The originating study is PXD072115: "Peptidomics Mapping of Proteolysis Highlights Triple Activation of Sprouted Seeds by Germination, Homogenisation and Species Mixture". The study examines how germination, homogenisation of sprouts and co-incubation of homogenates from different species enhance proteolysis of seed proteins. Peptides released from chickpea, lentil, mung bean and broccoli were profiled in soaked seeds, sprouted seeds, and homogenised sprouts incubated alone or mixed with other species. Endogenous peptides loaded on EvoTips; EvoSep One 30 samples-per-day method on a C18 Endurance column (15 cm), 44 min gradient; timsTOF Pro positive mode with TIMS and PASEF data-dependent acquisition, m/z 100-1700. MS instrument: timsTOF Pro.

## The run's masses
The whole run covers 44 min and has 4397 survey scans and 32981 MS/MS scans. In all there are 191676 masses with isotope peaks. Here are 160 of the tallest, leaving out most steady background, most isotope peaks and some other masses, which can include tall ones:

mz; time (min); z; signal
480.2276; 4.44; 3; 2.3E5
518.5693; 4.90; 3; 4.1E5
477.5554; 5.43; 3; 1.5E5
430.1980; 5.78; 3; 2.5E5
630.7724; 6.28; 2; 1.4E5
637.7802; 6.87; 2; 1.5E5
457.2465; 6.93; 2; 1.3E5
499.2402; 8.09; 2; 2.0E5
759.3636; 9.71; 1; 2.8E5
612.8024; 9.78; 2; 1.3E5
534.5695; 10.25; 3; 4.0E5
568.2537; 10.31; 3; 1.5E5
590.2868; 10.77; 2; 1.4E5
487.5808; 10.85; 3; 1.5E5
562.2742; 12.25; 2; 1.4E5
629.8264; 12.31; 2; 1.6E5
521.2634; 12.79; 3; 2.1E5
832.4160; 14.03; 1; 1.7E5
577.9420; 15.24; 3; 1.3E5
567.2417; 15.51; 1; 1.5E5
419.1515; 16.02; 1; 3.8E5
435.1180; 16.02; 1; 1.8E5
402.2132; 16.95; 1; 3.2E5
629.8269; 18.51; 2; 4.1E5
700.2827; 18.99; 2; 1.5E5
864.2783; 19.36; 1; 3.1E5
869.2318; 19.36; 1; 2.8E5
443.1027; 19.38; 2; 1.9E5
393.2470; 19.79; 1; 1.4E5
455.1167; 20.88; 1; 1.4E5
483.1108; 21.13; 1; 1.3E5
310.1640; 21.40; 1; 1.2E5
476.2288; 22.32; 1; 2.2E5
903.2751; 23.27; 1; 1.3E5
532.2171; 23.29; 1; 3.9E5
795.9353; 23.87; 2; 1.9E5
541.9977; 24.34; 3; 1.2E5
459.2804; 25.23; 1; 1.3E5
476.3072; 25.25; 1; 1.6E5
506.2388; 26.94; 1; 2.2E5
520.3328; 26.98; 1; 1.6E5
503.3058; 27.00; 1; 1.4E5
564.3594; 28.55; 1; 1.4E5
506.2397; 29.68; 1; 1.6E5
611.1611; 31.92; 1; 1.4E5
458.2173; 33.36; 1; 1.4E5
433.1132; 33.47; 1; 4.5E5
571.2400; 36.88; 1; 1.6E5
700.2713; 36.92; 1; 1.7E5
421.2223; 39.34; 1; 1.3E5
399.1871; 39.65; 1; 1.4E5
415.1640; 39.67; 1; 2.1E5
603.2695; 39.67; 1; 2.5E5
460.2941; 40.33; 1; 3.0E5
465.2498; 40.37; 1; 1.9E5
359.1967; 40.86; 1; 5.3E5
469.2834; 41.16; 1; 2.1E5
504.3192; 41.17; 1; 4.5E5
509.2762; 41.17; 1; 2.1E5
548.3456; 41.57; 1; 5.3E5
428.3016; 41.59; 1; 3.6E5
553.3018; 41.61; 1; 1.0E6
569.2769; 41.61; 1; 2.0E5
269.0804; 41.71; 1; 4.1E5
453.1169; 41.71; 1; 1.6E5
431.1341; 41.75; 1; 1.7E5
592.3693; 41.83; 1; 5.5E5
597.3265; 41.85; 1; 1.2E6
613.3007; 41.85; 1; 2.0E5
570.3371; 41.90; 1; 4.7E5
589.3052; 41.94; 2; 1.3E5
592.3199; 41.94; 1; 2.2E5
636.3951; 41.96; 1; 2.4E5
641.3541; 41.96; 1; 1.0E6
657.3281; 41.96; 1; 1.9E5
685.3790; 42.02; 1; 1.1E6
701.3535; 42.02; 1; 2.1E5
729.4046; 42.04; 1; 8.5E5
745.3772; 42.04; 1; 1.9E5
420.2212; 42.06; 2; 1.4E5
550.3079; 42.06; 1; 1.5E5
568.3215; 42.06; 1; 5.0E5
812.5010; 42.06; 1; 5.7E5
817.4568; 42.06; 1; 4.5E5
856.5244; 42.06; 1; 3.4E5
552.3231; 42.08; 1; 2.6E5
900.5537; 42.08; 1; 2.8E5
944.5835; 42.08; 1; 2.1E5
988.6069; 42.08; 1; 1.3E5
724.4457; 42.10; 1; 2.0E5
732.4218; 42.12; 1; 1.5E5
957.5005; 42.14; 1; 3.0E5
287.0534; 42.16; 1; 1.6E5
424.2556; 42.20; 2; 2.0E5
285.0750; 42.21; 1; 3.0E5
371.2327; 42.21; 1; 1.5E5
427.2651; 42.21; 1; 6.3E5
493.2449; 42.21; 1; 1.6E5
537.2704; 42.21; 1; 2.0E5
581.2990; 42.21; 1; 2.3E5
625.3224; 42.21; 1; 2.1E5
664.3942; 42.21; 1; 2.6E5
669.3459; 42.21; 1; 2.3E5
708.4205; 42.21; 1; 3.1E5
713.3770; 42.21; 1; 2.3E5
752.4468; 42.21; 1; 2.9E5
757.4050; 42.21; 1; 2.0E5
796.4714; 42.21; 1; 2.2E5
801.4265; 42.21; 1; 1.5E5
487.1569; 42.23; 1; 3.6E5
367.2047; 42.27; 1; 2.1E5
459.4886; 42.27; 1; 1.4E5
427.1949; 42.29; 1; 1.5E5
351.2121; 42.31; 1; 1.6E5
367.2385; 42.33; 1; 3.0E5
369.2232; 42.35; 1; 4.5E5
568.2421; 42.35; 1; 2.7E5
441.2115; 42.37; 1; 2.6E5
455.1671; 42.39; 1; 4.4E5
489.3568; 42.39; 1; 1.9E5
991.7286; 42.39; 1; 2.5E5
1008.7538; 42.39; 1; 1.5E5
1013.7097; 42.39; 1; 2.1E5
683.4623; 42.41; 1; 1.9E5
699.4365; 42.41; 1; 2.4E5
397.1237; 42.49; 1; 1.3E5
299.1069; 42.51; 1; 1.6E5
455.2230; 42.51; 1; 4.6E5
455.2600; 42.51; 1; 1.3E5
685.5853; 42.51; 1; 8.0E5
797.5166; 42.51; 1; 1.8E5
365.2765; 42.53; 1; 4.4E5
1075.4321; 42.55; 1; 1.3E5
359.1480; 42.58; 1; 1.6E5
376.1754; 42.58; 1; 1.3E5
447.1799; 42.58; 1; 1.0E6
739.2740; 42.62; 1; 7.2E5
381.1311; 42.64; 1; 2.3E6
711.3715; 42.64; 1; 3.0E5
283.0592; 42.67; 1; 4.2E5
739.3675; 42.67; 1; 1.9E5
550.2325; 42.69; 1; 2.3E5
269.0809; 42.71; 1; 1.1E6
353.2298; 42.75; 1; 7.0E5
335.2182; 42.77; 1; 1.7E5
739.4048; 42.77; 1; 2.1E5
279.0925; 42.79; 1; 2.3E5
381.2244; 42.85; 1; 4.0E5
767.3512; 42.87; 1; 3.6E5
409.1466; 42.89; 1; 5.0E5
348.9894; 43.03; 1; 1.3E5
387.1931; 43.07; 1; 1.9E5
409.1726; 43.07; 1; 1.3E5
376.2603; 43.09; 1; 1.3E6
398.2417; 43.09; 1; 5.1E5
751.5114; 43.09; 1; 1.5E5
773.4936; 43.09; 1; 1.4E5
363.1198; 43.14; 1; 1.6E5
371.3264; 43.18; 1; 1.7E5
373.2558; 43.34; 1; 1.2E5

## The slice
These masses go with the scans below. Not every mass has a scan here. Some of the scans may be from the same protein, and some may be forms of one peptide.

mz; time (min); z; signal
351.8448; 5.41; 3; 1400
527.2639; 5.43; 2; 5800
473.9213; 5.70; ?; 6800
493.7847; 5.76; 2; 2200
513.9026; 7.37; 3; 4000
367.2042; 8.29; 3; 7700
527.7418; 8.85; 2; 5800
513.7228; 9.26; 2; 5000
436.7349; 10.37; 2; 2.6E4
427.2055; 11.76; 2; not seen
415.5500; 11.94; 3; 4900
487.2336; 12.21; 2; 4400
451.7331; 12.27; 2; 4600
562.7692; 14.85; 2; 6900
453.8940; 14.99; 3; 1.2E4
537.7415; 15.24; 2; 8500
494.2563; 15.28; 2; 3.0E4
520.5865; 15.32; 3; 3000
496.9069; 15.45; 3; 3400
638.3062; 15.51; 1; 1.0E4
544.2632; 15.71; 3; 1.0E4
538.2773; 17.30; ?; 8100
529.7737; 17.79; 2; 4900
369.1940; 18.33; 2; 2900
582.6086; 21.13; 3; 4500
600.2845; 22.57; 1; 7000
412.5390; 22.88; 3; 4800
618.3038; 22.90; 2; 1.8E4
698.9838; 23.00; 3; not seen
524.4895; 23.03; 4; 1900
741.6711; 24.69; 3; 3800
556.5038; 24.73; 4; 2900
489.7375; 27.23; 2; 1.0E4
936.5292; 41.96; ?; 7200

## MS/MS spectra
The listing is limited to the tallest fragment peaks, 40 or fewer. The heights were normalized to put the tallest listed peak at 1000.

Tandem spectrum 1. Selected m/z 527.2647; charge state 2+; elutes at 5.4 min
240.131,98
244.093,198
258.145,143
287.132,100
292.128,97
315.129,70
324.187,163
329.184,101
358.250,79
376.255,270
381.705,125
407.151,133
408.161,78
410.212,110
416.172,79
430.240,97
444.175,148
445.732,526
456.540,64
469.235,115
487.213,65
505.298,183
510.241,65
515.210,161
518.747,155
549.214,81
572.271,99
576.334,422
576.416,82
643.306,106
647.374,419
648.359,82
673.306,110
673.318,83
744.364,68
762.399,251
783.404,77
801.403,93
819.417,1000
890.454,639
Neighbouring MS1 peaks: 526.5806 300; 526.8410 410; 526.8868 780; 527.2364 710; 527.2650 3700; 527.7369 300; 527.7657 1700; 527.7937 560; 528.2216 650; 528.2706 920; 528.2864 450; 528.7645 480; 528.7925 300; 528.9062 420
Best candidate: YAGDAAEKTK
Match probability: 0.99
From: Embryonic protein DC-8-like (LOC101509550, A0A1S2YPX2)
Marked peaks: [(244.093, "internal AGD"), (258.145, "internal EK"), (292.128, "b3"), (315.129, "internal AGDA"), (324.187, "y6(2+)"), (329.184, "internal AEK"), (358.250, "y3-H2O"), (376.255, "y3"), (381.705, "y7(2+)"), (407.151, "b4"), (410.212, "y8(2+)"), (445.732, "y9(2+)"), (505.298, "y4"), (518.747, "p-NH3(2+)"), (576.334, "y5"), (647.374, "y6"), (762.399, "y7"), (801.403, "y8-H2O"), (819.417, "y8"), (890.454, "y9")]

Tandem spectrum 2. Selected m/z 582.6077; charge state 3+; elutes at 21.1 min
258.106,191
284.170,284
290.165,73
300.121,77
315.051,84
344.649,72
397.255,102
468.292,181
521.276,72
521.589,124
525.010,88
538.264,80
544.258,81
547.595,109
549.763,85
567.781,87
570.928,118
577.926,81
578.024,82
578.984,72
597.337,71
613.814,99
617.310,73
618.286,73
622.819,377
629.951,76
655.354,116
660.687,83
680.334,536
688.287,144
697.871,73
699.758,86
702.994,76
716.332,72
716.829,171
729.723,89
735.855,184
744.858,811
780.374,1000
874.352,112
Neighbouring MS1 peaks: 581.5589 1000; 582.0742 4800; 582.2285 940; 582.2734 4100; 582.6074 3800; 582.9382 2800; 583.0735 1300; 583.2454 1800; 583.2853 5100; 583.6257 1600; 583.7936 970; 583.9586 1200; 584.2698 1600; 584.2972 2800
Best candidate: DAAEDTRDFAGEAIHK
Match probability: 0.99
From: Embryonic protein DC-8-like (LOC101509550, A0A1S2YPX2)
Marked peaks: [(258.106, "b3"), (284.170, "y2"), (290.165, "y5-H2O(2+)"), (397.255, "y3"), (468.292, "y4"), (597.337, "y5"), (613.814, "y11-H2O(2+)"), (622.819, "y11(2+)"), (680.334, "y12(2+)"), (735.855, "y13-H2O(2+)"), (744.858, "y13(2+)"), (780.374, "y14(2+)"), (874.352, "b8")]

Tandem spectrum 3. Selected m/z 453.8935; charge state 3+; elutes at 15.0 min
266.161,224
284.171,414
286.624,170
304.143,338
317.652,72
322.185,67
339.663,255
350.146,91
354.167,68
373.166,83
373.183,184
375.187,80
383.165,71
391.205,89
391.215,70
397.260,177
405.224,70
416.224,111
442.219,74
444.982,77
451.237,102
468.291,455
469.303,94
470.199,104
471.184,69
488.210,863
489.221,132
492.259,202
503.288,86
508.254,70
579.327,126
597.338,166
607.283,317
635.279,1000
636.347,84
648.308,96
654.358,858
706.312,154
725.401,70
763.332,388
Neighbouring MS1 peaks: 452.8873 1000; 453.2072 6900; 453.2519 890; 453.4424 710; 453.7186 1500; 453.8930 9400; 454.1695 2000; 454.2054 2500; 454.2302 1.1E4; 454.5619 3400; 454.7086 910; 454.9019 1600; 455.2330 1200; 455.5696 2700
Best candidate: DTRDFAGEAIHK
Match probability: 0.50
Runners-up: DTRDFAGEALHK [0.50]
From: Embryonic protein DC-8-like (LOC101509550, A0A1S2YPX2)
Marked peaks, assuming the first: [(266.161, "y2-H2O"), (284.171, "y2"), (322.185, "internal AIH"), (373.166, "b7-H2O(2+)"), (373.183, "b3"), (397.260, "y3"), (468.291, "y4"), (470.199, "b4-H2O"), (471.184, "b4-NH3"), (488.210, "b4"), (579.327, "y5-H2O"), (597.338, "y5"), (607.283, "b11(2+)"), (635.279, "b5"), (636.347, "y6-H2O"), (654.358, "y6"), (706.312, "b6"), (725.401, "y7"), (763.332, "b7")]

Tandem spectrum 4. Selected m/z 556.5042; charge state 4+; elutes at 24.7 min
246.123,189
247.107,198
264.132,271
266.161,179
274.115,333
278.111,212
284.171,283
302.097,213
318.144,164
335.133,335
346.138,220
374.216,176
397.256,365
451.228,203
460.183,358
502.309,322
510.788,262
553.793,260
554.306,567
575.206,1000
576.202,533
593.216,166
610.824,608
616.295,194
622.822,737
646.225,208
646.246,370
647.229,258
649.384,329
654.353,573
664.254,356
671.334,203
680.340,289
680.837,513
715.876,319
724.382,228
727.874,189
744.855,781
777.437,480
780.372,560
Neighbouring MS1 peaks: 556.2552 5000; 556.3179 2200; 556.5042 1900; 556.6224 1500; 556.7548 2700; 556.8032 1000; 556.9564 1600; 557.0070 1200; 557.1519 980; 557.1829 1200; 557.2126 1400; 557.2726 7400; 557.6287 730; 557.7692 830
Against scan 2, this peptide measures about 477.19 Da heavier. Shared peaks include that scan's y2, y3, y11(2+), y12(2+), y13(2+) and y14(2+).
Best candidate: QYADDAAEDTRDFAGEAIHK
Match probability: 0.90
From: Embryonic protein DC-8-like (LOC101509550, A0A1S2YPX2)
Marked peaks: [(264.132, "a2"), (266.161, "y2-H2O"), (274.115, "b2-H2O"), (284.171, "y2"), (302.097, "internal ADD"), (346.138, "b3-NH3"), (397.256, "y3"), (451.228, "internal EAIH"), (460.183, "b4-H2O"), (575.206, "b5-H2O"), (576.202, "b5-NH3"), (593.216, "b5"), (622.822, "y11(2+)"), (646.246, "b6-H2O"), (647.229, "b6-NH3"), (654.353, "y6"), (664.254, "b6"), (671.334, "y12-H2O(2+)"), (680.340, "y12(2+)"), (744.855, "y13(2+)"), (780.372, "y14(2+)")]

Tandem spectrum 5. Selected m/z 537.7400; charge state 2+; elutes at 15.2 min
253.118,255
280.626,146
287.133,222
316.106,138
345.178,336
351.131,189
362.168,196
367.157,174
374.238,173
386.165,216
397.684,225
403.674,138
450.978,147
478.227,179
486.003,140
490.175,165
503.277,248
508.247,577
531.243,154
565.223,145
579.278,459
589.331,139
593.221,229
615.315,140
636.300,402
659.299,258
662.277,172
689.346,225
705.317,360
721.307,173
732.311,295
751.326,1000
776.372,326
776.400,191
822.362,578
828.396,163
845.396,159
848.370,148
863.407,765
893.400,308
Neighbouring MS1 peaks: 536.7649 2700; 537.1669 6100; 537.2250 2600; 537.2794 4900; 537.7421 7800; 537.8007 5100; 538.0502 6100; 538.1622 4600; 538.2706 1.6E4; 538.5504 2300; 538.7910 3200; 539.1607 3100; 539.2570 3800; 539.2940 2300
Best candidate: TKDYAGDAAY
Match probability: 0.99
From: Embryonic protein DC-8-like (LOC101509550, A0A1S2YPX2)
Marked peaks: [(253.118, "y2"), (345.178, "b3"), (478.227, "internal KDYA"), (579.278, "b5"), (636.300, "b6"), (751.326, "b7"), (822.362, "b8"), (893.400, "b9")]

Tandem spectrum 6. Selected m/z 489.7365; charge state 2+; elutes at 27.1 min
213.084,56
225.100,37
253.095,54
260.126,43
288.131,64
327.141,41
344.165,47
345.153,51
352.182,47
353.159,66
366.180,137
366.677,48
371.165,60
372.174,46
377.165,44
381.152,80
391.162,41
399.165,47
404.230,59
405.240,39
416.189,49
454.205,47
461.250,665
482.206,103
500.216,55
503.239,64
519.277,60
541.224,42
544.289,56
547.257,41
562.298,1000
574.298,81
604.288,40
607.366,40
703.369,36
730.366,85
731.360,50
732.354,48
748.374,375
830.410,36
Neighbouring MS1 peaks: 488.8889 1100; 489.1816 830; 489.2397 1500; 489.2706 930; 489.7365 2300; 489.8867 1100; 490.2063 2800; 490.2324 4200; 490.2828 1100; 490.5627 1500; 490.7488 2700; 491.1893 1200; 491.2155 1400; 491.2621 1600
Best candidate: ETWTGWAK
Match probability: 0.99
From: Embryonic protein DC-8-like (LOC101509550, A0A1S2YPX2)
Marked peaks: [(213.084, "b2-H2O"), (345.153, "internal WTG"), (366.180, "y6-NH3(2+)"), (399.165, "b3-H2O"), (404.230, "y3"), (461.250, "y4"), (500.216, "b4-H2O"), (544.289, "y5-H2O"), (562.298, "y5"), (730.366, "y6-H2O"), (731.360, "y6-NH3"), (748.374, "y6")]

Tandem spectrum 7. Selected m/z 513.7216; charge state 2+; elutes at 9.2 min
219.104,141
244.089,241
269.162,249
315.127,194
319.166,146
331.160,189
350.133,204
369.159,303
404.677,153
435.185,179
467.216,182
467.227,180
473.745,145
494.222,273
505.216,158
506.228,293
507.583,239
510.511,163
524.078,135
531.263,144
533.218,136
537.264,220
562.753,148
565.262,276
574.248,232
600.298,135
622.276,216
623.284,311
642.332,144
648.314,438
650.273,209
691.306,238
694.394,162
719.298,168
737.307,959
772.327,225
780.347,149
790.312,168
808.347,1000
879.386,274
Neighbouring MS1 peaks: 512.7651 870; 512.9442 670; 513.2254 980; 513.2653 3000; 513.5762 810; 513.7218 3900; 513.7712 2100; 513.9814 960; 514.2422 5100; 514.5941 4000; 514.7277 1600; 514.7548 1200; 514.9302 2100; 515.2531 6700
Best candidate: SKDYAGDAAE
Match probability: 0.99
From: Embryonic protein DC-8-like (LOC101509550, A0A1S2YPX2)
Marked peaks: [(315.127, "internal AGDA"), (331.160, "b3"), (350.133, "internal DYA"), (369.159, "b7(2+)"), (404.677, "b8(2+)"), (494.222, "b4"), (505.216, "p-NH3(2+)"), (533.218, "y6"), (537.264, "a5"), (565.262, "b5"), (622.276, "b6"), (719.298, "b7-H2O"), (737.307, "b7"), (780.347, "a8"), (808.347, "b8"), (879.386, "b9")]

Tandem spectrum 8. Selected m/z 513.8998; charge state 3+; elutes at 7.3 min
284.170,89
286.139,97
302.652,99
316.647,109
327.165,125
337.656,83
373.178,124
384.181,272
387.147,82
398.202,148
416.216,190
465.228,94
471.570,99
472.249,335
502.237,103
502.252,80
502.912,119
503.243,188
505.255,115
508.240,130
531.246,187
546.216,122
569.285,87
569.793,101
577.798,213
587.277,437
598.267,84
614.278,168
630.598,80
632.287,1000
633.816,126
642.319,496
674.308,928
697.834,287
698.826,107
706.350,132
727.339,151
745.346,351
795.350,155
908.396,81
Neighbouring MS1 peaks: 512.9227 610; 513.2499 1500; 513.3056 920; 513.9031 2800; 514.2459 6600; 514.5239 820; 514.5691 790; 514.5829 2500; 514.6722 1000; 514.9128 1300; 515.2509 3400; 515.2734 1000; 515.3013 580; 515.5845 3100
Best candidate: TDKASEYASDTSHK
Match probability: 0.99
From: Embryonic protein DC-8-like (LOC101509550, A0A1S2YPX2)
Marked peaks: [(284.170, "y2"), (316.647, "b6(2+)"), (327.165, "b3-H2O"), (337.656, "y6(2+)"), (373.178, "y7(2+)"), (398.202, "b4-H2O"), (416.216, "b4"), (472.249, "y4"), (503.243, "b5"), (587.277, "y5"), (598.267, "y11(2+)"), (614.278, "b6-H2O"), (632.287, "b6"), (674.308, "y6"), (727.339, "y7-H2O"), (745.346, "y7"), (795.350, "b7"), (908.396, "y8")]

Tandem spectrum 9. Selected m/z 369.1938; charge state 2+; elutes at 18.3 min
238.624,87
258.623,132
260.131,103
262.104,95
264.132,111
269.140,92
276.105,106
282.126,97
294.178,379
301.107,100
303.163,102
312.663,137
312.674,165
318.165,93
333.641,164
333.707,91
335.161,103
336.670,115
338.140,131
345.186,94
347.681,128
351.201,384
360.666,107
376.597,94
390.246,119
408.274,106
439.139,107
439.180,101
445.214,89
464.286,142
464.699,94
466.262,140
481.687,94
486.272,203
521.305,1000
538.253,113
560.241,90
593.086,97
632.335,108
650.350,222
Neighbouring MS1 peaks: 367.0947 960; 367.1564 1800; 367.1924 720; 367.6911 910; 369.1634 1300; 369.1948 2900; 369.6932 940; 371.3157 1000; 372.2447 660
Best candidate: SEGLGFK
Match probability: 0.99
From: Embryonic protein DC-8-like (LOC101509550, A0A1S2YPX2)
Marked peaks: [(294.178, "y2"), (351.201, "y3"), (464.286, "y4"), (521.305, "y5"), (632.335, "y6-H2O"), (650.350, "y6")]

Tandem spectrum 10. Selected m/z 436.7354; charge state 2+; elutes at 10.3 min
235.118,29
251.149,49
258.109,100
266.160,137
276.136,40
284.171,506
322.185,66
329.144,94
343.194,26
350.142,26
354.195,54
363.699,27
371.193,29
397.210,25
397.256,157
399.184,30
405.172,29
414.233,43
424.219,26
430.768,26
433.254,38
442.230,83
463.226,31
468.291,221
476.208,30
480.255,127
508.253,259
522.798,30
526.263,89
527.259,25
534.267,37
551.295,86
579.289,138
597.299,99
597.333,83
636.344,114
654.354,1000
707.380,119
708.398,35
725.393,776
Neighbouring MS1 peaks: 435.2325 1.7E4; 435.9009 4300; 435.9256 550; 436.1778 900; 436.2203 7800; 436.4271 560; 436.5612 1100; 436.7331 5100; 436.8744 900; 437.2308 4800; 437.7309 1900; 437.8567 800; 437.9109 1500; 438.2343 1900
Best candidate: FAGEAIHK
Match probability: 0.50
Runners-up: FAGEALHK [0.50]
From: Embryonic protein DC-8-like (LOC101509550, A0A1S2YPX2)
Marked peaks, assuming the first: [(251.149, "internal IH"), (258.109, "internal AGE"), (266.160, "y2-H2O"), (276.136, "b3"), (284.171, "y2"), (322.185, "internal AIH"), (329.144, "internal AGEA"), (354.195, "y7-H2O(2+)"), (371.193, "internal GEAI"), (397.256, "y3"), (405.172, "b4"), (468.291, "y4"), (476.208, "b5"), (597.333, "y5"), (636.344, "y6-H2O"), (654.354, "y6"), (707.380, "y7-H2O"), (725.393, "y7")]

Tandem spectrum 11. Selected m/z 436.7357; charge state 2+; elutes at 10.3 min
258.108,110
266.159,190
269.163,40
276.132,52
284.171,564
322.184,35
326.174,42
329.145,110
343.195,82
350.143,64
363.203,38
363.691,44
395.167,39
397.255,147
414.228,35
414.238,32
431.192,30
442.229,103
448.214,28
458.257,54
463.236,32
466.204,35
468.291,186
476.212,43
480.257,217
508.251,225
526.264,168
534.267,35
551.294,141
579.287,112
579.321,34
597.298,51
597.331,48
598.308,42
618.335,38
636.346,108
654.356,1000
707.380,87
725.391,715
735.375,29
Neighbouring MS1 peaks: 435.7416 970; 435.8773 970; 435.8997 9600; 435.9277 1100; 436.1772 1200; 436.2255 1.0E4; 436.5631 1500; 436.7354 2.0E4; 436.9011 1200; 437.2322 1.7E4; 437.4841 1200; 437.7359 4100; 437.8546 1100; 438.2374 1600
Best candidate: FAGEAIHK
Match probability: 0.50
Runners-up: FAGEALHK [0.50]
From: Embryonic protein DC-8-like (LOC101509550, A0A1S2YPX2)
Marked peaks, assuming the first: [(258.108, "internal AGE"), (266.159, "y2-H2O"), (276.132, "b3"), (284.171, "y2"), (322.184, "internal AIH"), (329.145, "internal AGEA"), (363.203, "y7(2+)"), (397.255, "y3"), (448.214, "a5"), (468.291, "y4"), (476.212, "b5"), (579.321, "y5-H2O"), (597.331, "y5"), (636.346, "y6-H2O"), (654.356, "y6"), (707.380, "y7-H2O"), (725.391, "y7")]

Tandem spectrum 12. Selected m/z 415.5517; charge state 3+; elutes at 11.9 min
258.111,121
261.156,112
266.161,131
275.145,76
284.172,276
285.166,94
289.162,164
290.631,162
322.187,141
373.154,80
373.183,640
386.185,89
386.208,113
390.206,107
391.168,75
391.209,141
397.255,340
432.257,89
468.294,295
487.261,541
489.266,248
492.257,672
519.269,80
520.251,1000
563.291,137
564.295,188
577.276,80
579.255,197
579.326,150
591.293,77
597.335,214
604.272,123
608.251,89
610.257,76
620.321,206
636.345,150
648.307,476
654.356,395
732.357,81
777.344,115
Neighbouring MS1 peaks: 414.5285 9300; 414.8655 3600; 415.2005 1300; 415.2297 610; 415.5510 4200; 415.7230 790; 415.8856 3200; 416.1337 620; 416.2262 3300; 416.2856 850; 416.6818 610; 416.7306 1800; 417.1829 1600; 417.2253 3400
Best candidate: TRDFAGEAIHK
Match probability: 0.50
Runners-up: TRDFAGEALHK [0.50]
From: Embryonic protein DC-8-like (LOC101509550, A0A1S2YPX2)
Marked peaks, assuming the first: [(266.161, "y2-H2O"), (284.172, "y2"), (322.187, "internal AIH"), (373.183, "b3"), (397.255, "y3"), (468.294, "y4"), (492.257, "a4"), (520.251, "b4"), (563.291, "y10-H2O(2+)"), (579.326, "y5-H2O"), (591.293, "b5"), (597.335, "y5"), (636.345, "y6-H2O"), (648.307, "b6"), (654.356, "y6")]

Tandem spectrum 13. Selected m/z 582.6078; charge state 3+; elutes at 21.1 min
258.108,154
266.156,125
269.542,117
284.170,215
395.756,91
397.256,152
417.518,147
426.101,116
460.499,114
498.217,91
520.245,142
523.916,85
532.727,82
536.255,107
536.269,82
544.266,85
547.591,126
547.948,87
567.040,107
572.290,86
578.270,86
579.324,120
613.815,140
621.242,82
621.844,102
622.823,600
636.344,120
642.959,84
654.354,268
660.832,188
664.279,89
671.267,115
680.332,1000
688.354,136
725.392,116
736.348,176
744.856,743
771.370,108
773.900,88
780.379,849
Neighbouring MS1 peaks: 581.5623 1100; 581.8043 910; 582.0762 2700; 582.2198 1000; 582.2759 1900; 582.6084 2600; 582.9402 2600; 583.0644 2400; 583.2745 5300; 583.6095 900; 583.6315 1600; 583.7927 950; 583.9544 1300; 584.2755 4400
Same precursor as scan 2 and at about the same time. The peaks in common include that scan's b3, y2, y3, y11(2+), y12(2+), y13(2+) and y14(2+).
Best candidate: DAAEDTRDFAGEAIHK
Match probability: 0.99
From: Embryonic protein DC-8-like (LOC101509550, A0A1S2YPX2)
Marked peaks: [(258.108, "b3"), (284.170, "y2"), (397.256, "y3"), (544.266, "y15(3+)"), (572.290, "y10(2+)"), (579.324, "y5-H2O"), (613.815, "y11-H2O(2+)"), (622.823, "y11(2+)"), (636.344, "y6-H2O"), (654.354, "y6"), (680.332, "y12(2+)"), (725.392, "y7"), (736.348, "y13-NH3(2+)"), (744.856, "y13(2+)"), (771.370, "y14-H2O(2+)"), (780.379, "y14(2+)")]

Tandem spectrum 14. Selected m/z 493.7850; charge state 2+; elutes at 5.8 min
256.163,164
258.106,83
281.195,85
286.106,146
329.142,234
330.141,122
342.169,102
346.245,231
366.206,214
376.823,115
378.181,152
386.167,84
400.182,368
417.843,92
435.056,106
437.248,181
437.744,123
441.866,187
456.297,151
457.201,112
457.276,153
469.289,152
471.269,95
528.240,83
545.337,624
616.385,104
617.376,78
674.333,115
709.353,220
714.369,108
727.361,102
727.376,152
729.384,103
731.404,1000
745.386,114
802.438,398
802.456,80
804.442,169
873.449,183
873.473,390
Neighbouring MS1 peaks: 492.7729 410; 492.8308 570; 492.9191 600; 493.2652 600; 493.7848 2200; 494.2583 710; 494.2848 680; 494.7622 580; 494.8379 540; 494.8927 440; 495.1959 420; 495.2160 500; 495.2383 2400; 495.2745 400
Best candidate: LAADAAQKAK
Match probability: 0.99
From: Embryonic protein DC-8-like (LOC101509550, A0A1S2YPX2)
Marked peaks: [(256.163, "b3"), (329.142, "internal AADA"), (346.245, "y3"), (366.206, "y7(2+)"), (386.167, "internal DAAQ"), (437.248, "y9(2+)"), (457.276, "y4-NH3"), (545.337, "y5"), (616.385, "y6"), (714.369, "y7-NH3"), (731.404, "y7"), (802.438, "y8"), (873.473, "y9")]

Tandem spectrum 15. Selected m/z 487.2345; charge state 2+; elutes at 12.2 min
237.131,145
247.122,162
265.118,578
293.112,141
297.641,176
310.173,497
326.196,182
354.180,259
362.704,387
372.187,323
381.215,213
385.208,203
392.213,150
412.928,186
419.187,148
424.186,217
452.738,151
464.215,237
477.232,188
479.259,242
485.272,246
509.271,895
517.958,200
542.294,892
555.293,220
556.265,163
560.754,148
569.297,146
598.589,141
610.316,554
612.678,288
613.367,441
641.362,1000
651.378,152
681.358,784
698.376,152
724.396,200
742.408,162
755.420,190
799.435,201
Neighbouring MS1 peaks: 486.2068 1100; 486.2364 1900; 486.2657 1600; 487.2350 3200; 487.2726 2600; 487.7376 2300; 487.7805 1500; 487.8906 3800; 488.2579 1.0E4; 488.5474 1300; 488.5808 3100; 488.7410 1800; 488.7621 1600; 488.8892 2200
Best candidate: EYATGAAYK
Match probability: 0.99
From: Embryonic protein DC-8-like (LOC101509550, A0A1S2YPX2)
Marked peaks: [(265.118, "a2"), (293.112, "b2"), (310.173, "y2"), (381.215, "y3"), (509.271, "y5"), (610.316, "y6"), (681.358, "y7")]

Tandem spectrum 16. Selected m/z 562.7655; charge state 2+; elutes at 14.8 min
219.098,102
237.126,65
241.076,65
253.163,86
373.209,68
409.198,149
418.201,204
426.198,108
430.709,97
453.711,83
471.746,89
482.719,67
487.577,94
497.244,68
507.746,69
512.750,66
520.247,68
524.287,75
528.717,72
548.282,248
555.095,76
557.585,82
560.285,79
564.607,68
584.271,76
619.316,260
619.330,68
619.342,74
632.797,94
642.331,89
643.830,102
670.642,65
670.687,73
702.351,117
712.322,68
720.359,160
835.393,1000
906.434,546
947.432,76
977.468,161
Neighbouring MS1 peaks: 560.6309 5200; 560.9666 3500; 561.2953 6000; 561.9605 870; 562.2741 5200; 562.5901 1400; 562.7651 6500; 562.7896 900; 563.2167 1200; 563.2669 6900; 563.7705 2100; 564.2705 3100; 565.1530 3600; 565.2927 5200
Best candidate: IRDYATDAAE
Match probability: 0.99
From: Embryonic protein DC-8-like (LOC101509550, A0A1S2YPX2)
Marked peaks: [(219.098, "y2"), (253.163, "b2-NH3"), (409.198, "b7-H2O(2+)"), (418.201, "b7(2+)"), (548.282, "b4"), (619.316, "b5"), (702.351, "b6-H2O"), (720.359, "b6"), (835.393, "b7"), (906.434, "b8"), (977.468, "b9")]

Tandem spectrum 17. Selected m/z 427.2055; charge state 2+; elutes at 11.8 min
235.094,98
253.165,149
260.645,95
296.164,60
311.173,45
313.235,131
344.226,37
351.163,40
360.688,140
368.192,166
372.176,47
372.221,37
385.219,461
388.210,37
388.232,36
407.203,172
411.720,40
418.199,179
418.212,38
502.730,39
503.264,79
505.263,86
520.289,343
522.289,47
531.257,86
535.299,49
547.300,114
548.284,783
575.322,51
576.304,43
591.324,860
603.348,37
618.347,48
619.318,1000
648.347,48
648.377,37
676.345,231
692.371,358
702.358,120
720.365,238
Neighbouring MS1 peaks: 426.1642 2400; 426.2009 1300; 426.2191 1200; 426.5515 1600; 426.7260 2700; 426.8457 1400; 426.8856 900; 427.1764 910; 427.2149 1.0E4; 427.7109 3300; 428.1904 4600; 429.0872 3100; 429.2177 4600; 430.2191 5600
Against scan 16, this peptide measures about 271.12 Da lighter. Recurring here: scan 16's b4, b5 and b6.
Best candidate: IRDYATD
Match probability: 0.95
From: Embryonic protein DC-8-like (LOC101509550, A0A1S2YPX2)
Marked peaks: [(235.094, "y2"), (253.165, "b2-NH3"), (360.688, "b6(2+)"), (368.192, "b3-NH3"), (385.219, "b3"), (418.199, "p-H2O(2+)"), (520.289, "a4"), (531.257, "b4-NH3"), (548.284, "b4"), (591.324, "a5"), (619.318, "b5"), (692.371, "a6"), (702.358, "b6-H2O"), (720.365, "b6")]

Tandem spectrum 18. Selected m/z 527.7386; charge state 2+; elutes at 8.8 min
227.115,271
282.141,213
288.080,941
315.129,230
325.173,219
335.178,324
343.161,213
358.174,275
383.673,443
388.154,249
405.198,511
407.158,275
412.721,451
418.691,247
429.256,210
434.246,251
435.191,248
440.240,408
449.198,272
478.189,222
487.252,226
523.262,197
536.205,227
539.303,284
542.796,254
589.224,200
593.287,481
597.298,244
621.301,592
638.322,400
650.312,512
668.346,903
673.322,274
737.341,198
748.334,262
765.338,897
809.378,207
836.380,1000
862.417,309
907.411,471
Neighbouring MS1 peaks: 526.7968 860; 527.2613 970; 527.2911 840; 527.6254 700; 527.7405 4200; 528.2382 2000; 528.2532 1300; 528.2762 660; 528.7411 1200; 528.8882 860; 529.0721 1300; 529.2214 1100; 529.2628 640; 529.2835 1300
Best candidate: TKEYAGDAAE
Match probability: 0.99
From: Embryonic protein DC-8-like (LOC101509550, A0A1S2YPX2)
Marked peaks: [(315.129, "internal AGDA"), (418.691, "b8(2+)"), (593.287, "b5"), (650.312, "b6"), (737.341, "a7"), (765.338, "b7"), (836.380, "b8"), (907.411, "b9")]

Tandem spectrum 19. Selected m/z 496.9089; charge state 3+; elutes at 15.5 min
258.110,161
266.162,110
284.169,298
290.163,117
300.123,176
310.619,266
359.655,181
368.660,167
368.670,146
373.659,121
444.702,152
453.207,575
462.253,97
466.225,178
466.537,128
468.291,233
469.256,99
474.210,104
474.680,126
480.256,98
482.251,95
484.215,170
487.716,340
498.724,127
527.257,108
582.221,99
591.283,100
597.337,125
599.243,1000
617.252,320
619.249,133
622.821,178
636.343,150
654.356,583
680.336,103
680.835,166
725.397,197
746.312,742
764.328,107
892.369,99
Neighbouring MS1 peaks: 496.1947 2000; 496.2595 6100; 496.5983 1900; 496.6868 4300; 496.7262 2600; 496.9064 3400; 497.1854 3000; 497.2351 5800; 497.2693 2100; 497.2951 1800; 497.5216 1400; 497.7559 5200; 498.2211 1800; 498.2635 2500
Best candidate: EDTRDFAGEAIHK
Match probability: 0.50
Runners-up: EDTRDFAGEALHK [0.50]
From: Embryonic protein DC-8-like (LOC101509550, A0A1S2YPX2)
Marked peaks, assuming the first: [(258.110, "internal AGE"), (266.162, "y2-H2O"), (284.169, "y2"), (290.163, "y5-H2O(2+)"), (300.123, "b5-H2O(2+)"), (373.659, "b6-H2O(2+)"), (468.291, "y4"), (484.215, "b4-H2O"), (597.337, "y5"), (599.243, "b5-H2O"), (617.252, "b5"), (622.821, "y11(2+)"), (636.343, "y6-H2O"), (654.356, "y6"), (680.336, "y12(2+)"), (680.835, "y12(2+)+i"), (725.397, "y7"), (746.312, "b6-H2O"), (764.328, "b6"), (892.369, "b8")]

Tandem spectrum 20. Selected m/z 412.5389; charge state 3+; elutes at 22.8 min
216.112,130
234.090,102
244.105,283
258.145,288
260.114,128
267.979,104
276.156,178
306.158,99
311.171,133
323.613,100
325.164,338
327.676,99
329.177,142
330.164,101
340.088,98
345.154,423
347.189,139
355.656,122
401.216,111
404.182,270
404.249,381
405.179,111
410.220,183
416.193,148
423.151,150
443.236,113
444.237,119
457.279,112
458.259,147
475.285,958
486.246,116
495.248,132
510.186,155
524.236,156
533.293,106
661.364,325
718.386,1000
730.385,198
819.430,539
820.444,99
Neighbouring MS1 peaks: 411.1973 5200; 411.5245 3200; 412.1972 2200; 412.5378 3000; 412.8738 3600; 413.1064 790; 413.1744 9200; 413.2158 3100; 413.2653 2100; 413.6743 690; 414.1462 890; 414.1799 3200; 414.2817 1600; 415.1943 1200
Against scan 6, this peptide measures about 257.14 Da heavier. Moved by the same mass: scan 6's y3 to 661.364 (y5 here), y4 to 718.386 (y6 here), y5 to 819.430 (y7 here).
Best candidate: ETWTGWAKEK
Match probability: 0.99
From: Embryonic protein DC-8-like (LOC101509550, A0A1S2YPX2)
Marked peaks: [(216.112, "internal GW-CO"), (244.105, "internal GW"), (258.145, "y2-H2O"), (276.156, "y2"), (345.154, "internal WTG"), (401.216, "y7-H2O(2+)"), (404.249, "y3"), (410.220, "y7(2+)"), (416.193, "internal TGWA"), (443.236, "internal GWAK"), (457.279, "y4-H2O"), (458.259, "y4-NH3"), (475.285, "y4"), (661.364, "y5"), (718.386, "y6"), (819.430, "y7")]

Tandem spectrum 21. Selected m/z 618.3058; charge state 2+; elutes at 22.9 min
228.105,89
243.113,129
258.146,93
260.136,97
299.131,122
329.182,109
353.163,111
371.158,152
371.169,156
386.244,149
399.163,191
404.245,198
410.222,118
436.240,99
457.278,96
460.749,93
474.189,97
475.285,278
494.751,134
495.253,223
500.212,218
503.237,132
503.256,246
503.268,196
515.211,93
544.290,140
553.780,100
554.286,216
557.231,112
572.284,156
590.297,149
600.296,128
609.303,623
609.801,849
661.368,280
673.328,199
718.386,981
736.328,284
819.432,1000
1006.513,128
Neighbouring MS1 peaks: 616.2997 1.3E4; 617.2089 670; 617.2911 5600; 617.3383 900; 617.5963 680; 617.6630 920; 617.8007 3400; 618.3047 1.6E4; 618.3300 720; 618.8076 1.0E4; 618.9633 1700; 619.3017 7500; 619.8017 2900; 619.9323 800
Same neutral mass as scan 20, at another charge and at about the same time. Recurring here: scan 20's y3, y4, y5, y6, y7 and y7(2+).
Best candidate: ETWTGWAKEK
Match probability: 0.99
From: Embryonic protein DC-8-like (LOC101509550, A0A1S2YPX2)
Marked peaks: [(258.146, "y2-H2O"), (329.182, "internal AKE"), (386.244, "y3-H2O"), (399.163, "b3-H2O"), (404.245, "y3"), (410.222, "y7(2+)"), (457.278, "y4-H2O"), (475.285, "y4"), (494.751, "y8-NH3(2+)"), (500.212, "b4-H2O"), (503.256, "y8(2+)"), (553.780, "y9(2+)"), (557.231, "b5-H2O"), (609.303, "p-H2O(2+)"), (609.801, "p-NH3(2+)"), (661.368, "y5"), (718.386, "y6"), (819.432, "y7")]

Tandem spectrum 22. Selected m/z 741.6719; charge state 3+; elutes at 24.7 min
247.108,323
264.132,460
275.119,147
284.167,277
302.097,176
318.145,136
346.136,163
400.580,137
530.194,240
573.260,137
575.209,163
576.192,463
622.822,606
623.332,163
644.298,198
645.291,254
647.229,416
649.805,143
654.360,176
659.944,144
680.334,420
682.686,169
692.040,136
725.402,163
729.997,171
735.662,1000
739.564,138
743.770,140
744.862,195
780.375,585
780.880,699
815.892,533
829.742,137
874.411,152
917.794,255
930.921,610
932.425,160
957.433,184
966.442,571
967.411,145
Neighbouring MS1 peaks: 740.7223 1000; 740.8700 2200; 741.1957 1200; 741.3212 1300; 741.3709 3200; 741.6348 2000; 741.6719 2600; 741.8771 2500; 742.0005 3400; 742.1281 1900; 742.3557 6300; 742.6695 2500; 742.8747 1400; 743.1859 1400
The same neutral mass as scan 4, in a different charge state and at about the same time. The peaks in common include scan 4's y2, y6, y11(2+), y12(2+), y13(2+) and y14(2+).
Best candidate: QYADDAAEDTRDFAGEAIHK
Match probability: 0.99
From: Embryonic protein DC-8-like (LOC101509550, A0A1S2YPX2)
Marked peaks: [(264.132, "a2"), (284.167, "y2"), (302.097, "internal ADD"), (346.136, "b3-NH3"), (575.209, "b5-H2O"), (576.192, "b5-NH3"), (622.822, "y11(2+)"), (647.229, "b6-NH3"), (654.360, "y6"), (680.334, "y12(2+)"), (725.402, "y7"), (735.662, "p-H2O(3+)"), (744.862, "y13(2+)"), (780.375, "y14(2+)"), (780.880, "y14(2+)+i"), (815.892, "y15(2+)"), (930.921, "y17(2+)"), (957.433, "y18-H2O(2+)"), (966.442, "y18(2+)")]

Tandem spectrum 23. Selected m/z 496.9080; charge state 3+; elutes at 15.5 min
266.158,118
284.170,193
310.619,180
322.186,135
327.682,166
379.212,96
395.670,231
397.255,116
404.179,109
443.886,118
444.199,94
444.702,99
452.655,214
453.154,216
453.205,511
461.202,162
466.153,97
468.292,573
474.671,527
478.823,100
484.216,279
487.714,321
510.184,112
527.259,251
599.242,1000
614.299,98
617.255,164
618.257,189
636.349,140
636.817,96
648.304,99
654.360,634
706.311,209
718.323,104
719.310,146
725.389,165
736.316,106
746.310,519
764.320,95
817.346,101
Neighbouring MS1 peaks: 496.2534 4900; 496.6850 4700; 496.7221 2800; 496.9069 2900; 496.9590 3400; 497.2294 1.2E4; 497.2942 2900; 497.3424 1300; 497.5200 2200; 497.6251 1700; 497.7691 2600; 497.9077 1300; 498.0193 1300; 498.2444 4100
Best candidate: EDTRDFAGEAIHK
Match probability: 0.50
Runners-up: EDTRDFAGEALHK [0.50]
From: Embryonic protein DC-8-like (LOC101509550, A0A1S2YPX2)
Marked peaks, assuming the first: [(284.170, "y2"), (322.186, "internal AIH"), (327.682, "y6(2+)"), (397.255, "y3"), (468.292, "y4"), (484.216, "b4-H2O"), (599.242, "b5-H2O"), (614.299, "y11-NH3(2+)"), (617.255, "b5"), (636.349, "y6-H2O"), (654.360, "y6"), (725.389, "y7"), (746.310, "b6-H2O"), (764.320, "b6"), (817.346, "b7-H2O")]

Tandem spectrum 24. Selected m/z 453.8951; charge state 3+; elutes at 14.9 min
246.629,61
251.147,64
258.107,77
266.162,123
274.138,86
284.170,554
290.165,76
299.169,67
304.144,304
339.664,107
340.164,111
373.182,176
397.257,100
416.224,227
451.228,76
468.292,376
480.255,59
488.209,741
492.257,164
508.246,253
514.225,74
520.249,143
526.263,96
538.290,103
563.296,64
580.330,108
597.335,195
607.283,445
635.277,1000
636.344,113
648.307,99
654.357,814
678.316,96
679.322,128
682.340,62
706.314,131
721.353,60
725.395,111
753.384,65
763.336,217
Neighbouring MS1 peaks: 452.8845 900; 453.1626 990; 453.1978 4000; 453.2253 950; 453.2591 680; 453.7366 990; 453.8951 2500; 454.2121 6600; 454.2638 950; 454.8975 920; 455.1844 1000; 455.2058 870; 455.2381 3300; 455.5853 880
Best candidate: DTRDFAGEAIHK
Match probability: 0.50
Runners-up: DTRDFAGEALHK [0.50]
From: Embryonic protein DC-8-like (LOC101509550, A0A1S2YPX2)
Marked peaks, assuming the first: [(251.147, "internal IH"), (258.107, "internal AGE"), (266.162, "y2-H2O"), (284.170, "y2"), (290.165, "y5-H2O(2+)"), (299.169, "y5(2+)"), (373.182, "b3"), (397.257, "y3"), (451.228, "internal EAIH"), (468.292, "y4"), (488.209, "b4"), (520.249, "internal TRDF"), (563.296, "y10-H2O(2+)"), (597.335, "y5"), (607.283, "b11(2+)"), (635.277, "b5"), (636.344, "y6-H2O"), (654.357, "y6"), (678.316, "a6"), (706.314, "b6"), (725.395, "y7"), (763.336, "b7")]

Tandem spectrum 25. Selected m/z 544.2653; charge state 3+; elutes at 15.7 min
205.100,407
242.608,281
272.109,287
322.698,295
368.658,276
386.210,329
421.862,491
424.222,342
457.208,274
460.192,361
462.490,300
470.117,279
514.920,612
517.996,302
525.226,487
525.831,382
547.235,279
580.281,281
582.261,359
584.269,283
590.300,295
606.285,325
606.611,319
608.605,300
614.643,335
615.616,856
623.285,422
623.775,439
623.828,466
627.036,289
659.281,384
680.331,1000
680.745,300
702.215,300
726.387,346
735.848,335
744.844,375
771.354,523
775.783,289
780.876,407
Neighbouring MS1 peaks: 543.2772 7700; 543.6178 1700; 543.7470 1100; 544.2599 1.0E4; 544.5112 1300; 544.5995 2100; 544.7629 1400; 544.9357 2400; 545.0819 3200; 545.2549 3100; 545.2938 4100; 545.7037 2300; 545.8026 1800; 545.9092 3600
Best candidate: AAEDTRDFAGEAIHK
Match probability: 0.45
From: Embryonic protein DC-8-like (LOC101509550, A0A1S2YPX2), if the peptide is right
Marked peaks: [(582.261, "b11(2+)"), (680.331, "y12(2+)"), (735.848, "y13-H2O(2+)"), (744.844, "y13(2+)")]

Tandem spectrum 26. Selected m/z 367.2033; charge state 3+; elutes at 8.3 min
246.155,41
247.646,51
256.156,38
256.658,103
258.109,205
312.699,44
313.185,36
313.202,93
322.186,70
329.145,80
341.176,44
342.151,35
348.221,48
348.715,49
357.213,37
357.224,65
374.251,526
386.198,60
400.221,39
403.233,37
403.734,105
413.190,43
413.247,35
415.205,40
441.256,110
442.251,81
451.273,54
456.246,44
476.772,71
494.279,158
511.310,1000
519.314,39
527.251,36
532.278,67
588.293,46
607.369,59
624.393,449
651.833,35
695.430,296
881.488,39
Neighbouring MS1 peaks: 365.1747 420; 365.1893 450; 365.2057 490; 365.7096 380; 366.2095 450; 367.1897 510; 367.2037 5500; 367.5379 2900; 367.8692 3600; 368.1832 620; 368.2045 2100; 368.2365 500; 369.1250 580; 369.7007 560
Best candidate: FAGEAIHKAR
Match probability: 0.99
From: Embryonic protein DC-8-like (LOC101509550, A0A1S2YPX2)
Marked peaks: [(246.155, "y2"), (247.646, "y4-NH3(2+)"), (256.156, "y4(2+)"), (258.109, "internal AGE"), (312.699, "y5(2+)"), (322.186, "internal AIH"), (329.145, "internal AGEA"), (348.221, "y6(2+)"), (357.224, "y3-NH3"), (374.251, "y3"), (403.734, "y7-H2O(2+)"), (441.256, "y8(2+)"), (476.772, "y9(2+)"), (494.279, "y4-NH3"), (511.310, "y4"), (607.369, "y5-NH3"), (624.393, "y5"), (695.430, "y6"), (881.488, "y8")]

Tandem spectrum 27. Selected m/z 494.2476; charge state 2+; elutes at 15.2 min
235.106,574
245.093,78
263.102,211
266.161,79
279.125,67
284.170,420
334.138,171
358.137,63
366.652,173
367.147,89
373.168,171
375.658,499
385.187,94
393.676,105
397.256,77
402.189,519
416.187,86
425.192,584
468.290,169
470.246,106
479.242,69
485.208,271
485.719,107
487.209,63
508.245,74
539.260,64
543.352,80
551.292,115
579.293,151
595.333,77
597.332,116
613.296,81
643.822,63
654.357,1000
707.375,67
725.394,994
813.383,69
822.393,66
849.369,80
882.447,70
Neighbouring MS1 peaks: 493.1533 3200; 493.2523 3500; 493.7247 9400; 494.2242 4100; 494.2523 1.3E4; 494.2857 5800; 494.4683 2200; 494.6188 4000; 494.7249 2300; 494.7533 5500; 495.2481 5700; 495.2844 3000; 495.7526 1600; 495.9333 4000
Against scan 2, the neutral mass is about 758.32 Da lighter. Shared peaks include scan 2's y2, y3, y4 and y5.
Best candidate: DFAGEAIHK
Match probability: 0.99
From: Embryonic protein DC-8-like (LOC101509550, A0A1S2YPX2)
Marked peaks: [(235.106, "a2"), (245.093, "b2-H2O"), (263.102, "b2"), (266.161, "y2-H2O"), (284.170, "y2"), (334.138, "b3"), (397.256, "y3"), (468.290, "y4"), (597.332, "y5"), (654.357, "y6"), (707.375, "y7-H2O"), (725.394, "y7")]

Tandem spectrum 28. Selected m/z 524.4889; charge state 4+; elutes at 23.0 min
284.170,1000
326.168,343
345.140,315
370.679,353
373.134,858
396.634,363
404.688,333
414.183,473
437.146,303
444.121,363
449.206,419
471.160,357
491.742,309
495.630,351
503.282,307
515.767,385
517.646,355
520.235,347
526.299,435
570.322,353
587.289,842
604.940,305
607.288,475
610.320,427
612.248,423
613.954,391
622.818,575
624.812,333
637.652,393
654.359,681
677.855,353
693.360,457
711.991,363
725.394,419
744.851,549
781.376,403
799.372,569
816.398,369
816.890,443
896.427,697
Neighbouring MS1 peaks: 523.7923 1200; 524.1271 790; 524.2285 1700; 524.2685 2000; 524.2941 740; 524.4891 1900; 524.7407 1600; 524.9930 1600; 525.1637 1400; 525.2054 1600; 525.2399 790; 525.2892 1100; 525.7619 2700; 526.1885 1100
Against scan 4, this peptide measures about 128.06 Da lighter. Recurring here: that scan's y2, y6, y11(2+) and y13(2+).
Best candidate: YADDAAEDTRDFAGEAIHK
Match probability: 0.90
From: Embryonic protein DC-8-like (LOC101509550, A0A1S2YPX2)
Marked peaks: [(284.170, "y2"), (373.134, "internal ADDA"), (520.235, "p-NH3(4+)"), (612.248, "b11(2+)"), (622.818, "y11(2+)"), (654.359, "y6"), (725.394, "y7"), (744.851, "y13(2+)")]

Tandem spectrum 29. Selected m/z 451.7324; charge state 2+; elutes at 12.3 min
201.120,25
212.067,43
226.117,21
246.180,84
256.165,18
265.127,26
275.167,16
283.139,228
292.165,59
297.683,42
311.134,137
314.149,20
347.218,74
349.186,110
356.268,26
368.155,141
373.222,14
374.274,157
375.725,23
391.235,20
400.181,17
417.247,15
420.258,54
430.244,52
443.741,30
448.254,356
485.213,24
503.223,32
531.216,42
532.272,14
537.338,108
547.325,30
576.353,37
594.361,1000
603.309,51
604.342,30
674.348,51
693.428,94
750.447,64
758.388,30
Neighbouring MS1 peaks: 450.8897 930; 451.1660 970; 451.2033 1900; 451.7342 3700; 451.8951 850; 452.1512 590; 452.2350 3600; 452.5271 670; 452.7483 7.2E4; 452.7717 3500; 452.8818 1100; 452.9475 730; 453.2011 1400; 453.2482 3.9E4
Best candidate: DLAADAAQK
Match probability: 0.90
From: Embryonic protein DC-8-like (LOC101509550, A0A1S2YPX2)
Marked peaks: [(201.120, "a2"), (275.167, "y2"), (417.247, "y4"), (532.272, "y5"), (603.309, "y6"), (674.348, "y7")]

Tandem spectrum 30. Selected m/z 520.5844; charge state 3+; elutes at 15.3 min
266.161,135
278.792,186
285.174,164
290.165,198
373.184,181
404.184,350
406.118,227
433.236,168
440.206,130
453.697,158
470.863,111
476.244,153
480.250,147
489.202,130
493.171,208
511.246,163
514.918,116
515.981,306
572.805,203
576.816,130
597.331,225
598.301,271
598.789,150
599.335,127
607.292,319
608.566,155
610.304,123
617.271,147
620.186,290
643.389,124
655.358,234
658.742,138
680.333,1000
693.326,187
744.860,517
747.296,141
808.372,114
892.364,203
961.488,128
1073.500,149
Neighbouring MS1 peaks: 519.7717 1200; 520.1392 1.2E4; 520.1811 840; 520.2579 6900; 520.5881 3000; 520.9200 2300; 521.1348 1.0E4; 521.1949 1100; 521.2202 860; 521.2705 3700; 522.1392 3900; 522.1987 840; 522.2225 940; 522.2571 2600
Compared with scan 2, the neutral mass is about 186.07 Da lighter. The peaks in common include that scan's y5, y12(2+) and y13(2+).
Best candidate: AEDTRDFAGEAIHK
Match probability: 0.65
From: Embryonic protein DC-8-like (LOC101509550, A0A1S2YPX2), if the peptide is right
Marked peaks: [(266.161, "y2-H2O"), (290.165, "y5-H2O(2+)"), (373.184, "internal DTR"), (453.697, "b8(2+)"), (514.918, "p-NH3(3+)"), (597.331, "y5"), (680.333, "y12(2+)"), (744.860, "y13(2+)")]

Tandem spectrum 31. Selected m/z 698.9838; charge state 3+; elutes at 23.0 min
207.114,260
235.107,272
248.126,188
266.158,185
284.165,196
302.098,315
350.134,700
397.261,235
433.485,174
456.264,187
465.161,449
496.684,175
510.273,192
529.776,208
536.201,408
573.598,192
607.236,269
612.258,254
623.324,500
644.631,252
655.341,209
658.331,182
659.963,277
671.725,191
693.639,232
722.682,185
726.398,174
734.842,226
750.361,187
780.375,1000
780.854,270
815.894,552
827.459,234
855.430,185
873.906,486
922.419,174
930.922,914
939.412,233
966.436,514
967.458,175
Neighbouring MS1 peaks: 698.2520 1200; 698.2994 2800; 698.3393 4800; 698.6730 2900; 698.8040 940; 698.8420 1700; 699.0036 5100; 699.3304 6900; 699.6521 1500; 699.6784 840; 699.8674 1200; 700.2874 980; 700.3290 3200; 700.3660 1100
Relative to scan 4, the neutral mass is about 128.06 Da lighter. Recurring here: that scan's y14(2+). Shifted by that mass: scan 4's b5 to 465.161 (b4 here), b6 to 536.201 (b5 here).
Best candidate: YADDAAEDTRDFAGEAIHK
Match probability: 0.90
From: Embryonic protein DC-8-like (LOC101509550, A0A1S2YPX2)
Marked peaks: [(207.114, "a2"), (235.107, "b2"), (302.098, "internal ADD"), (350.134, "b3"), (465.161, "b4"), (536.201, "b5"), (607.236, "b6"), (644.631, "y18(3+)"), (780.375, "y14(2+)"), (815.894, "y15(2+)"), (855.430, "y8-NH3"), (930.922, "y17(2+)"), (966.436, "y18(2+)")]

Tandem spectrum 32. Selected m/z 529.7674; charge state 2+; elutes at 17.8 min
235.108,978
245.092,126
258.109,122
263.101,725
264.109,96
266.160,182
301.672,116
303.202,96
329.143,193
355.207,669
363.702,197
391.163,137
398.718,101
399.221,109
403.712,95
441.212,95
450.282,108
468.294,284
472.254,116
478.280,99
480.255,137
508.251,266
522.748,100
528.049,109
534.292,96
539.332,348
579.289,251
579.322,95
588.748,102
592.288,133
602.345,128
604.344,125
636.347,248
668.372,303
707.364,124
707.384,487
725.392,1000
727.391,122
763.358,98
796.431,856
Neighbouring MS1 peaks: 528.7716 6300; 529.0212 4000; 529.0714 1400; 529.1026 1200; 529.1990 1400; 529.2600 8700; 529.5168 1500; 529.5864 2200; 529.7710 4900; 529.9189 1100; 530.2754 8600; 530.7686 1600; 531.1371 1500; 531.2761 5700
Best candidate: DFAGEAIHKA
Match probability: 0.50
Runners-up: DFAGEALHKA [0.50]
From: Embryonic protein DC-8-like (LOC101509550, A0A1S2YPX2)
Marked peaks, assuming the first: [(235.108, "a2"), (245.092, "b2-H2O"), (258.109, "internal AGE"), (263.101, "b2"), (266.160, "internal HK"), (329.143, "internal AGEA"), (355.207, "y3"), (391.163, "b4"), (398.718, "y8(2+)"), (450.282, "y4-H2O"), (468.294, "y4"), (472.254, "y9(2+)"), (539.332, "y5"), (668.372, "y6"), (707.384, "y7-H2O"), (725.392, "y7"), (796.431, "y8")]

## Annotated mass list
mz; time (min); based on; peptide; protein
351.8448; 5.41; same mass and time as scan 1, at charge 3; YAGDAAEKTK; Embryonic protein DC-8-like (A0A1S2YPX2)
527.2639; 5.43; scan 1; YAGDAAEKTK; Embryonic protein DC-8-like (A0A1S2YPX2)
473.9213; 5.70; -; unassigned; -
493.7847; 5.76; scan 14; LAADAAQKAK; Embryonic protein DC-8-like (A0A1S2YPX2)
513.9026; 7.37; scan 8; TDKASEYASDTSHK; Embryonic protein DC-8-like (A0A1S2YPX2)
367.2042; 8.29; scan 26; FAGEAIHKAR; Embryonic protein DC-8-like (A0A1S2YPX2)
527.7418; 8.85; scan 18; TKEYAGDAAE; Embryonic protein DC-8-like (A0A1S2YPX2)
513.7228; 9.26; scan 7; SKDYAGDAAE; Embryonic protein DC-8-like (A0A1S2YPX2)
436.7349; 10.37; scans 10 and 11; FAGEAIHK (I or L uncertain); Embryonic protein DC-8-like (A0A1S2YPX2)
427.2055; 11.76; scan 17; IRDYATD; Embryonic protein DC-8-like (A0A1S2YPX2)
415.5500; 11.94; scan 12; TRDFAGEAIHK (I or L uncertain); Embryonic protein DC-8-like (A0A1S2YPX2)
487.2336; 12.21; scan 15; EYATGAAYK; Embryonic protein DC-8-like (A0A1S2YPX2)
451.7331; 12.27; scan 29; DLAADAAQK; Embryonic protein DC-8-like (A0A1S2YPX2)
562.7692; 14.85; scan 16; IRDYATDAAE; Embryonic protein DC-8-like (A0A1S2YPX2)
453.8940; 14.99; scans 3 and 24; DTRDFAGEAIHK (I or L uncertain); Embryonic protein DC-8-like (A0A1S2YPX2)
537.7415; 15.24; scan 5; TKDYAGDAAY; Embryonic protein DC-8-like (A0A1S2YPX2)
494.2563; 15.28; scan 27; DFAGEAIHK; Embryonic protein DC-8-like (A0A1S2YPX2)
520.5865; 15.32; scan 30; AEDTRDFAGEAIHK (uncertain); Embryonic protein DC-8-like (A0A1S2YPX2), if the peptide is right
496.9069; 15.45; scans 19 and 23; EDTRDFAGEAIHK (I or L uncertain); Embryonic protein DC-8-like (A0A1S2YPX2)
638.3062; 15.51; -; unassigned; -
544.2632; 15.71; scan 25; AAEDTRDFAGEAIHK (only a guess); Embryonic protein DC-8-like (A0A1S2YPX2), if the peptide is right
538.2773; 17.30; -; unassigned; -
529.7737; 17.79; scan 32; DFAGEAIHKA (I or L uncertain); Embryonic protein DC-8-like (A0A1S2YPX2)
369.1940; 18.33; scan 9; SEGLGFK; Embryonic protein DC-8-like (A0A1S2YPX2)
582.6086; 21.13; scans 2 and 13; DAAEDTRDFAGEAIHK; Embryonic protein DC-8-like (A0A1S2YPX2)
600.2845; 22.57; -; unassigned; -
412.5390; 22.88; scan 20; ETWTGWAKEK; Embryonic protein DC-8-like (A0A1S2YPX2)
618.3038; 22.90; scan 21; ETWTGWAKEK; Embryonic protein DC-8-like (A0A1S2YPX2)
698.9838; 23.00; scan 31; YADDAAEDTRDFAGEAIHK; Embryonic protein DC-8-like (A0A1S2YPX2)
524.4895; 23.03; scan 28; YADDAAEDTRDFAGEAIHK; Embryonic protein DC-8-like (A0A1S2YPX2)
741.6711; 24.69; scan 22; QYADDAAEDTRDFAGEAIHK; Embryonic protein DC-8-like (A0A1S2YPX2)
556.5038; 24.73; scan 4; QYADDAAEDTRDFAGEAIHK; Embryonic protein DC-8-like (A0A1S2YPX2)
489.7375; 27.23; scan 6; ETWTGWAK; Embryonic protein DC-8-like (A0A1S2YPX2)
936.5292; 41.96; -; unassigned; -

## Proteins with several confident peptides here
- Scans 1, 2, 3, 4, 5, 6, 7, 8, 9, 10, 11, 12, 13, 14, 15, 16, 17, 18, 19, 20, 21, 22, 23, 24, 26, 27, 28, 29, 31 and 32: 23 peptides of Embryonic protein DC-8-like (LOC101509550, A0A1S2YPX2). These scans cover residues 66-75, 77-83, 90-103, 155-164, 179-200, 212-252 and 261-270 of its 424 residues. Scans 25 and 30 may belong here too.